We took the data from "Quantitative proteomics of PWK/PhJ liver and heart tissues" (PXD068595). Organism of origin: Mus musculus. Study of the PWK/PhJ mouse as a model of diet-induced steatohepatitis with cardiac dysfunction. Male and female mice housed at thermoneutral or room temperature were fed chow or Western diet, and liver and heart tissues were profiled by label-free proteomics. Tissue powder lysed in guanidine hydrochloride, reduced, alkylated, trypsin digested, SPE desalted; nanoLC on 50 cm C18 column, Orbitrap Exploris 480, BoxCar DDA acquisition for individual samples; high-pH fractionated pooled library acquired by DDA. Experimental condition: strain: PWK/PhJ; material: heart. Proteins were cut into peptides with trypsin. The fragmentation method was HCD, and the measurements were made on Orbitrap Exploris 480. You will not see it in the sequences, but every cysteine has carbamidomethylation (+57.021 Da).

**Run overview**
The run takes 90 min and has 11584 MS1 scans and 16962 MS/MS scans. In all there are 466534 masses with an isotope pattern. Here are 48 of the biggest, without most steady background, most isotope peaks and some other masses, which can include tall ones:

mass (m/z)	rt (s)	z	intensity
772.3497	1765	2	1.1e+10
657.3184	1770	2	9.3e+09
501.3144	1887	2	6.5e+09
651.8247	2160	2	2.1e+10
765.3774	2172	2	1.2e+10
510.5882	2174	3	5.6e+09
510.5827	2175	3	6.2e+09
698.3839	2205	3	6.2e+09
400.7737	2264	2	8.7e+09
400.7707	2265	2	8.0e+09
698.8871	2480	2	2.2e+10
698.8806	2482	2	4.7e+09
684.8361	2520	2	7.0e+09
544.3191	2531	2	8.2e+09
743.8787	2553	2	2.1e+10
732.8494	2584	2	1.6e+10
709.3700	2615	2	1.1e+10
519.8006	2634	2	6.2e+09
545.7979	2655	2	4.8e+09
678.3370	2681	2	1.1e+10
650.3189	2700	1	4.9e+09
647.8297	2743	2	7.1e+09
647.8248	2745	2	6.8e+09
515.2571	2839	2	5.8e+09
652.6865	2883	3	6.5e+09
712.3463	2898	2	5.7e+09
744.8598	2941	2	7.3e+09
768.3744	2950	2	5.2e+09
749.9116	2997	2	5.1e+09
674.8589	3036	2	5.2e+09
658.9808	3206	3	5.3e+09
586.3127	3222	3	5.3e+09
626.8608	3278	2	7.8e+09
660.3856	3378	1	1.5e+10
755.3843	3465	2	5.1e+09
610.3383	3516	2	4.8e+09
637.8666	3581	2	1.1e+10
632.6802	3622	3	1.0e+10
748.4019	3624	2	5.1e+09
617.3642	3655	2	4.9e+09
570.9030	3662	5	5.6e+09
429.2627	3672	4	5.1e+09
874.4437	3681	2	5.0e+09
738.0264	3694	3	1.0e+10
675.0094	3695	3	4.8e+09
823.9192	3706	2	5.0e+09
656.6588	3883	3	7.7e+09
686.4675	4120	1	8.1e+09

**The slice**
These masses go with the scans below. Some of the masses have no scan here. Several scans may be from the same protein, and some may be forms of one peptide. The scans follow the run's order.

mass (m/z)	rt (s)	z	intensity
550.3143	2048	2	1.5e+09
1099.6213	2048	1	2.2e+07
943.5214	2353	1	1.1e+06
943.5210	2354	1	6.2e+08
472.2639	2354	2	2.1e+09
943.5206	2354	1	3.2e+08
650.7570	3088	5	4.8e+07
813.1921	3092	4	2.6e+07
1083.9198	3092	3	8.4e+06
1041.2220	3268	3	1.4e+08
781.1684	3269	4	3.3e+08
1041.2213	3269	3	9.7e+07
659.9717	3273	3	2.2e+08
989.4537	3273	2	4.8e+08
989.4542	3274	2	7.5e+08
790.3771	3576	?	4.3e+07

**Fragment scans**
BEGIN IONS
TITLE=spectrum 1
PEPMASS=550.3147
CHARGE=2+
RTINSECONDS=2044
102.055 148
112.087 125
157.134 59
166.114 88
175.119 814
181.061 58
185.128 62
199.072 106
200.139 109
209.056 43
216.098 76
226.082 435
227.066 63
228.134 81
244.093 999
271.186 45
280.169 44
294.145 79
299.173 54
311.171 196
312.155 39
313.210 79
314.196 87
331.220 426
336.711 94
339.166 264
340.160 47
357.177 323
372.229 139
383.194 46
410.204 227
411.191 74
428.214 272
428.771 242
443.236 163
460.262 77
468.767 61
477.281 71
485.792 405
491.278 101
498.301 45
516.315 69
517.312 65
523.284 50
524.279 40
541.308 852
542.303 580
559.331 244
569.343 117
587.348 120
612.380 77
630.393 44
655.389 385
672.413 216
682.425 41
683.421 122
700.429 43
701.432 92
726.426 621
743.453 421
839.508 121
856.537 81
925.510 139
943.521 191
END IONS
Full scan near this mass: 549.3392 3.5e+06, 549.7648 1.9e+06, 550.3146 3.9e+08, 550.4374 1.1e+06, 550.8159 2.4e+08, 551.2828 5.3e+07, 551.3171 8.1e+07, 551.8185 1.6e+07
Sequence: ENIAIVERR 0.99
Identified fragments: a1 102.055 | immonium R-NH3 112.087 | int IA-CO 157.134 | y1 175.119 | int IA 185.128 | int NI-CO 200.139 | a2 216.098 | b2-H2O 226.082 | b2-NH3 227.066 | int NI 228.134 | b2 244.093 | y4^2 280.169 | int NIA 299.173 | y2-H2O 313.210 | y2-NH3 314.196 | y2 331.220 | y5^2 336.711 | b3-H2O 339.166 | b3 357.177 | y6^2 372.229 | b4-H2O 410.204 | b4-NH3 411.191 | b4 428.214 | y7^2 428.771 | y3-NH3 443.236 | y3 460.262 | y8-NH3^2 477.281 | y8^2 485.792 | int IVER 498.301 | b5-H2O 523.284 | y4-NH3 542.303 | y4 559.331 | y5-NH3 655.389 | y5 672.413 | y6-NH3 726.426 | y6 743.453 | y7-NH3 839.508 | y7 856.537 | b8 925.510

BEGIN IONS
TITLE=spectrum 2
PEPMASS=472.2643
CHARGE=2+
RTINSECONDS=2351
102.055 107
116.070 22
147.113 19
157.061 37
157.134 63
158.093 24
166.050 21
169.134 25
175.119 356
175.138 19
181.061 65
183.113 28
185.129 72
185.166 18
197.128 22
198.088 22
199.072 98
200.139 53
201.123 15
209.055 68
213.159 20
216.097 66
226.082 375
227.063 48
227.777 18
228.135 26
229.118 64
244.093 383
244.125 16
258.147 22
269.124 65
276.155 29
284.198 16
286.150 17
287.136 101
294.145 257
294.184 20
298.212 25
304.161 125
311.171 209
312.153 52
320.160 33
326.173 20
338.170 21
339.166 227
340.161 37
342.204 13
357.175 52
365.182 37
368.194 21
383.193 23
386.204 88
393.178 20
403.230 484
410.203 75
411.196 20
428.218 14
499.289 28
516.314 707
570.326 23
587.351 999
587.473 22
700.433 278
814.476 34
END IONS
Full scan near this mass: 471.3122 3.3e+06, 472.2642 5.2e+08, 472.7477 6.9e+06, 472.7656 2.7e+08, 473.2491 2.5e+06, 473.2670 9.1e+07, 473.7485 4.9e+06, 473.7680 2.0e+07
Relative to scan 1, the neutral mass is about 156.10 Da lighter. Shared peaks include that scan's b2, b3, b4 and y1. Shifted by that mass: that scan's y3 to 304.161 (y2 here), y4 to 403.230 (y3 here), y5 to 516.314 (y4 here), y6 to 587.351 (y5 here), y7 to 700.433 (y6 here).
Sequence: ENIAIVER 0.99
Identified fragments: a1 102.055 | int IA-CO 157.134 | y1-NH3 158.093 | y1 175.119 | int IA 185.129 | int IV-CO 185.166 | int NI-CO 200.139 | int VE-CO 201.123 | int IV 213.159 | a2 216.097 | b2-H2O 226.082 | b2-NH3 227.063 | int NI 228.135 | int VE 229.118 | b2 244.093 | int AIV 284.198 | y2-H2O 286.150 | y2-NH3 287.136 | int IAI 298.212 | y2 304.161 | b3-H2O 339.166 | int IVE 342.204 | b3 357.175 | y3-NH3 386.204 | y3 403.230 | b4-H2O 410.203 | b4 428.218 | y4-NH3 499.289 | y4 516.314 | y5-NH3 570.326 | y5 587.351 | y6 700.433 | y7 814.476

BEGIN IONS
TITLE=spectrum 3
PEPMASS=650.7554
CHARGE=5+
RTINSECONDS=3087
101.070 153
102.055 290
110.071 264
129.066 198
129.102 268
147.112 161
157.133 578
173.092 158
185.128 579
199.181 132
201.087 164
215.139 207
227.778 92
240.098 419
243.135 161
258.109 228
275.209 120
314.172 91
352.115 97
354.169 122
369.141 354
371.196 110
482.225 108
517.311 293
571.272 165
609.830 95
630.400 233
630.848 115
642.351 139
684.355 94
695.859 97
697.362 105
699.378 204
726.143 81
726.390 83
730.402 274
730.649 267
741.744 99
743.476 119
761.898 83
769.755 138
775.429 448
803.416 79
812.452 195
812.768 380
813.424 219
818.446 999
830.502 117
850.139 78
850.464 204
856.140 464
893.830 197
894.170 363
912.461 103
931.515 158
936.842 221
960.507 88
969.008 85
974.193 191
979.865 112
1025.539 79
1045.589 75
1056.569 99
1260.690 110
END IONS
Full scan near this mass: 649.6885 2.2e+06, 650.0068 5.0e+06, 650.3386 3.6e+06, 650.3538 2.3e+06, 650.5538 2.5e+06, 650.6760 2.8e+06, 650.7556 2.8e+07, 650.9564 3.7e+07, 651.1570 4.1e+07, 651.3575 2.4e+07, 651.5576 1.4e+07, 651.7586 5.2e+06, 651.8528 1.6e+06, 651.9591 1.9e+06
Sequence: LAEQELIETSERVQLLHSQNTSLINQKK 0.99
Identified fragments: immonium Q 101.070 | immonium E 102.055 | immonium H 110.071 | y1-H2O 129.102 | y1 147.112 | a2 157.133 | int AE-CO 173.092 | b2 185.128 | int AE 201.087 | int EL-CO 215.139 | int EQ-H2O 240.098 | int EL 243.135 | int EQ 258.109 | y2 275.209 | b3 314.172 | y4 517.311 | b5 571.272 | y5 630.400 | y11^2 630.848 | b6 684.355 | y12^2 699.378 | y19^3 741.744 | y6 743.476 | y20^3 775.429 | y14^2 812.452 | y21^3 818.446 | y7 830.502 | y22^3 856.140 | y23^3 893.830 | y23^3 M+1 894.170 | y24^3 936.842 | y9 1045.589 | y11 1260.690

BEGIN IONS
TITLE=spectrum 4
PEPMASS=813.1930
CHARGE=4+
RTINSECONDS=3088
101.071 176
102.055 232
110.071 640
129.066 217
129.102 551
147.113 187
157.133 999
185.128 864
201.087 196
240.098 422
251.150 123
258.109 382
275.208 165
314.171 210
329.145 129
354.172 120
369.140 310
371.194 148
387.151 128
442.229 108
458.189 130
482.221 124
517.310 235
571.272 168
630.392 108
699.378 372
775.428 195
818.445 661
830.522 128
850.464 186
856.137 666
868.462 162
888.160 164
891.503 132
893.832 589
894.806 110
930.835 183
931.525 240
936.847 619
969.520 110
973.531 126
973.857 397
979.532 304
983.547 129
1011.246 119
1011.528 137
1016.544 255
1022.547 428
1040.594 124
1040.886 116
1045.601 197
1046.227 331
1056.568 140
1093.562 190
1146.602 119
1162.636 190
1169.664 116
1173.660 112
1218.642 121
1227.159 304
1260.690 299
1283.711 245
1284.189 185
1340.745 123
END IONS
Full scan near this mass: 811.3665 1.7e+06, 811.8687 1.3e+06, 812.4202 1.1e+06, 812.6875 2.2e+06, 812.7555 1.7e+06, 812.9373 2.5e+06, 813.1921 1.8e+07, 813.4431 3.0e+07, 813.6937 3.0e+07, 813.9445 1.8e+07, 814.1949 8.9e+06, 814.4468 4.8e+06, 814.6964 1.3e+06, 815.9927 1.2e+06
Same neutral mass as scan 3, in a different charge state and at about the same time. The peaks in common include scan 3's y9, y11, y12^2, y20^3, y21^3, y22^3, y23^3 and y24^3.
Sequence: LAEQELIETSERVQLLHSQNTSLINQKK 0.99
Identified fragments: immonium Q 101.071 | immonium E 102.055 | immonium H 110.071 | y1-H2O 129.102 | y1 147.113 | a2 157.133 | b2 185.128 | int AE 201.087 | int EQ-H2O 240.098 | int LH 251.150 | int EQ 258.109 | y2 275.208 | b3 314.171 | int AEQ 329.145 | int EQE-H2O 369.140 | int QEL 371.194 | int EQE 387.151 | b4 442.229 | int AEQE 458.189 | y4 517.310 | b5 571.272 | y5 630.392 | y12^2 699.378 | y20^3 775.428 | y21^3 818.445 | y22^3 856.137 | y23^3 893.832 | y24^3 936.847 | y25^3 979.532 | y26^3 1022.547 | y9 1045.601 | y27^3 1046.227 | y20^2 1162.636 | y10 1173.660 | y21-NH3^2 1218.642 | y21^2 1227.159 | y11 1260.690 | y22^2 1283.711

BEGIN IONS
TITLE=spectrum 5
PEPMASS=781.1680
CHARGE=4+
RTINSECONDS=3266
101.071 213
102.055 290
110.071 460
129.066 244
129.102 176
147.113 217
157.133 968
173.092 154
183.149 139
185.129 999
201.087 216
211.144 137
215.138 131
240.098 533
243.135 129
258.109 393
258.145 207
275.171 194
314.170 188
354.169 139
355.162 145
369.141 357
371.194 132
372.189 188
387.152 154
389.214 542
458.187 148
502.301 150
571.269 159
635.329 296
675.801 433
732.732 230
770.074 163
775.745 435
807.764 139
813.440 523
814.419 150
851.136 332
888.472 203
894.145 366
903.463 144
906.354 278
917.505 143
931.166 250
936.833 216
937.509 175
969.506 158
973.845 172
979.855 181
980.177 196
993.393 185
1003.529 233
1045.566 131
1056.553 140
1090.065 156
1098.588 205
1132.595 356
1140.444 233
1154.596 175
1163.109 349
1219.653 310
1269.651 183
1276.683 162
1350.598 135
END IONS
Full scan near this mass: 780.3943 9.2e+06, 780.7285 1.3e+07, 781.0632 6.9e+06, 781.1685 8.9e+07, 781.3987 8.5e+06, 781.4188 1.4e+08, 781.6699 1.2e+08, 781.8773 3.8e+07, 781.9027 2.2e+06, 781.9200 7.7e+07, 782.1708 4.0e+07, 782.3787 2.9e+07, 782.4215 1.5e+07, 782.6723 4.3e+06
Against scan 3, the neutral mass is about 128.10 Da lighter. Shared peaks include that scan's b2, b3, b5 and y1. Moved by the same mass, divided by the ion's charge: that scan's y4 to 389.214 (y3 here), y5 to 502.301 (y4 here), y9 to 917.505 (y8 here), y11 to 1132.595 (y10 here), y12^2 to 635.329 (y11^2 here).
Sequence: LAEQELIETSERVQLLHSQNTSLINQK 0.99
Identified fragments: immonium Q 101.071 | immonium E 102.055 | immonium H 110.071 | y1-H2O 129.102 | y1 147.113 | a2 157.133 | int AE-CO 173.092 | b2 185.129 | int AE 201.087 | int EQ-H2O 240.098 | y4-NH3^2 243.135 | int EQ 258.109 | y2-NH3 258.145 | y2 275.171 | b3 314.170 | int EQE-H2O 369.141 | int QEL 371.194 | y3-NH3 372.189 | int EQE 387.152 | y3 389.214 | int AEQE 458.187 | y4 502.301 | b5 571.269 | y11^2 635.329 | y19^3 732.732 | y20^3 775.745 | y21^3 813.440 | y22^3 851.136 | y23^3 894.145 | y8 917.505 | y24^3 936.833 | y25^3 979.855 | y26^3 1003.529 | y9 1045.566 | y19-NH3^2 1090.065 | y19^2 1098.588 | y10 1132.595 | y20-NH3^2 1154.596 | y20^2 1163.109 | y21^2 1219.653 | y11 1269.651

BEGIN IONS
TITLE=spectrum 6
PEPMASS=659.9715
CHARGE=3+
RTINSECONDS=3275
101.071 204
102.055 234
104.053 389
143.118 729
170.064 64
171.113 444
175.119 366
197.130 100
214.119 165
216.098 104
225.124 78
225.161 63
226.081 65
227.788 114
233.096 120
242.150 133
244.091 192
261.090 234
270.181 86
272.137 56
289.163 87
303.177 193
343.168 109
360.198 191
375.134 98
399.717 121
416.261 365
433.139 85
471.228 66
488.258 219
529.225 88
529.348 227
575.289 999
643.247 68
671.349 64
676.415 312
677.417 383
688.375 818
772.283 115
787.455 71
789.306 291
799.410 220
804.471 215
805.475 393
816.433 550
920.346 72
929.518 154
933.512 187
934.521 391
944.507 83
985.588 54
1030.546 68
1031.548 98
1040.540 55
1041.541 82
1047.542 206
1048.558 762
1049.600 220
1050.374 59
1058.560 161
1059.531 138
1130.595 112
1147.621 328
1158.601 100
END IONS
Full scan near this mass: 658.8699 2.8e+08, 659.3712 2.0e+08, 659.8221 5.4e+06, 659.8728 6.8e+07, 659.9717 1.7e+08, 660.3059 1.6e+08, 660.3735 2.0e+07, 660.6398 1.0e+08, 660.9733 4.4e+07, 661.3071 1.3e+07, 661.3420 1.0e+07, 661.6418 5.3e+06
Sequence: MEGDLNEMEIQLSQANR 0.99
Identified fragments: immonium Q 101.071 | immonium E 102.055 | immonium M 104.053 | y1 175.119 | int SQ 216.098 | int NE-H2O 226.081 | a2 233.096 | int IQ 242.150 | int NE 244.091 | b2 261.090 | y2-NH3 272.137 | y2 289.163 | y3 360.198 | int NEM 375.134 | y7-H2O^2 399.717 | b4 433.139 | y4-NH3 471.228 | y4 488.258 | y5 575.289 | y6-NH3 671.349 | y6 688.375 | b7-NH3 772.283 | b7 789.306 | y7-NH3 799.410 | y7 816.433 | b8 920.346 | y8 929.518 | y9-H2O 1040.540 | y9-NH3 1041.541 | y9 1058.560
Likely also present: GIVNEQFLLQR, charge 2, m/z 658.87; its peaks: b2 171.113 | b3 270.181 | y2 303.177 | y3 416.261 | y4 529.348 | y5 676.415 | y6 804.471 | y7 933.512

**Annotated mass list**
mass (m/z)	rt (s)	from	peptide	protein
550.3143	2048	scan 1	ENIAIVERR	Myh6 (or a close relative)
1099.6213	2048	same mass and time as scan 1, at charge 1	ENIAIVERR	Myh6 (or a close relative)
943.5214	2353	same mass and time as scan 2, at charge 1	ENIAIVER	Myh6 (or a close relative)
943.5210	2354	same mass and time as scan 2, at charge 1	ENIAIVER	Myh6 (or a close relative)
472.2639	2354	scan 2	ENIAIVER	Myh6 (or a close relative)
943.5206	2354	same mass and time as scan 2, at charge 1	ENIAIVER	Myh6 (or a close relative)
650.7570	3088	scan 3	LAEQELIETSERVQLLHSQNTSLINQKK	Myh6 (or a close relative)
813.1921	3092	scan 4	LAEQELIETSERVQLLHSQNTSLINQKK	Myh6 (or a close relative)
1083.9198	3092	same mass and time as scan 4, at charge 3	LAEQELIETSERVQLLHSQNTSLINQKK	Myh6 (or a close relative)
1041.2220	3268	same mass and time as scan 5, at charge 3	LAEQELIETSERVQLLHSQNTSLINQK	Myh6 (or a close relative)
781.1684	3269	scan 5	LAEQELIETSERVQLLHSQNTSLINQK	Myh6 (or a close relative)
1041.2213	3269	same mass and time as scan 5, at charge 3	LAEQELIETSERVQLLHSQNTSLINQK	Myh6 (or a close relative)
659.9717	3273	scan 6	MEGDLNEMEIQLSQANR	Myh6
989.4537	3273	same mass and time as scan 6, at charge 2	MEGDLNEMEIQLSQANR	Myh6
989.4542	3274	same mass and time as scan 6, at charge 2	MEGDLNEMEIQLSQANR	Myh6
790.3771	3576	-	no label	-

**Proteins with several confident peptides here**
- Scans 1, 2, 3, 4, 5 and 6: 5 peptides of Myosin-6 (Myh6, Q02566). These scans cover residues 1620-1636, 1671-1679 and 1703-1730 of its 1938 residues. 4 of the peptides could also come from a close relative.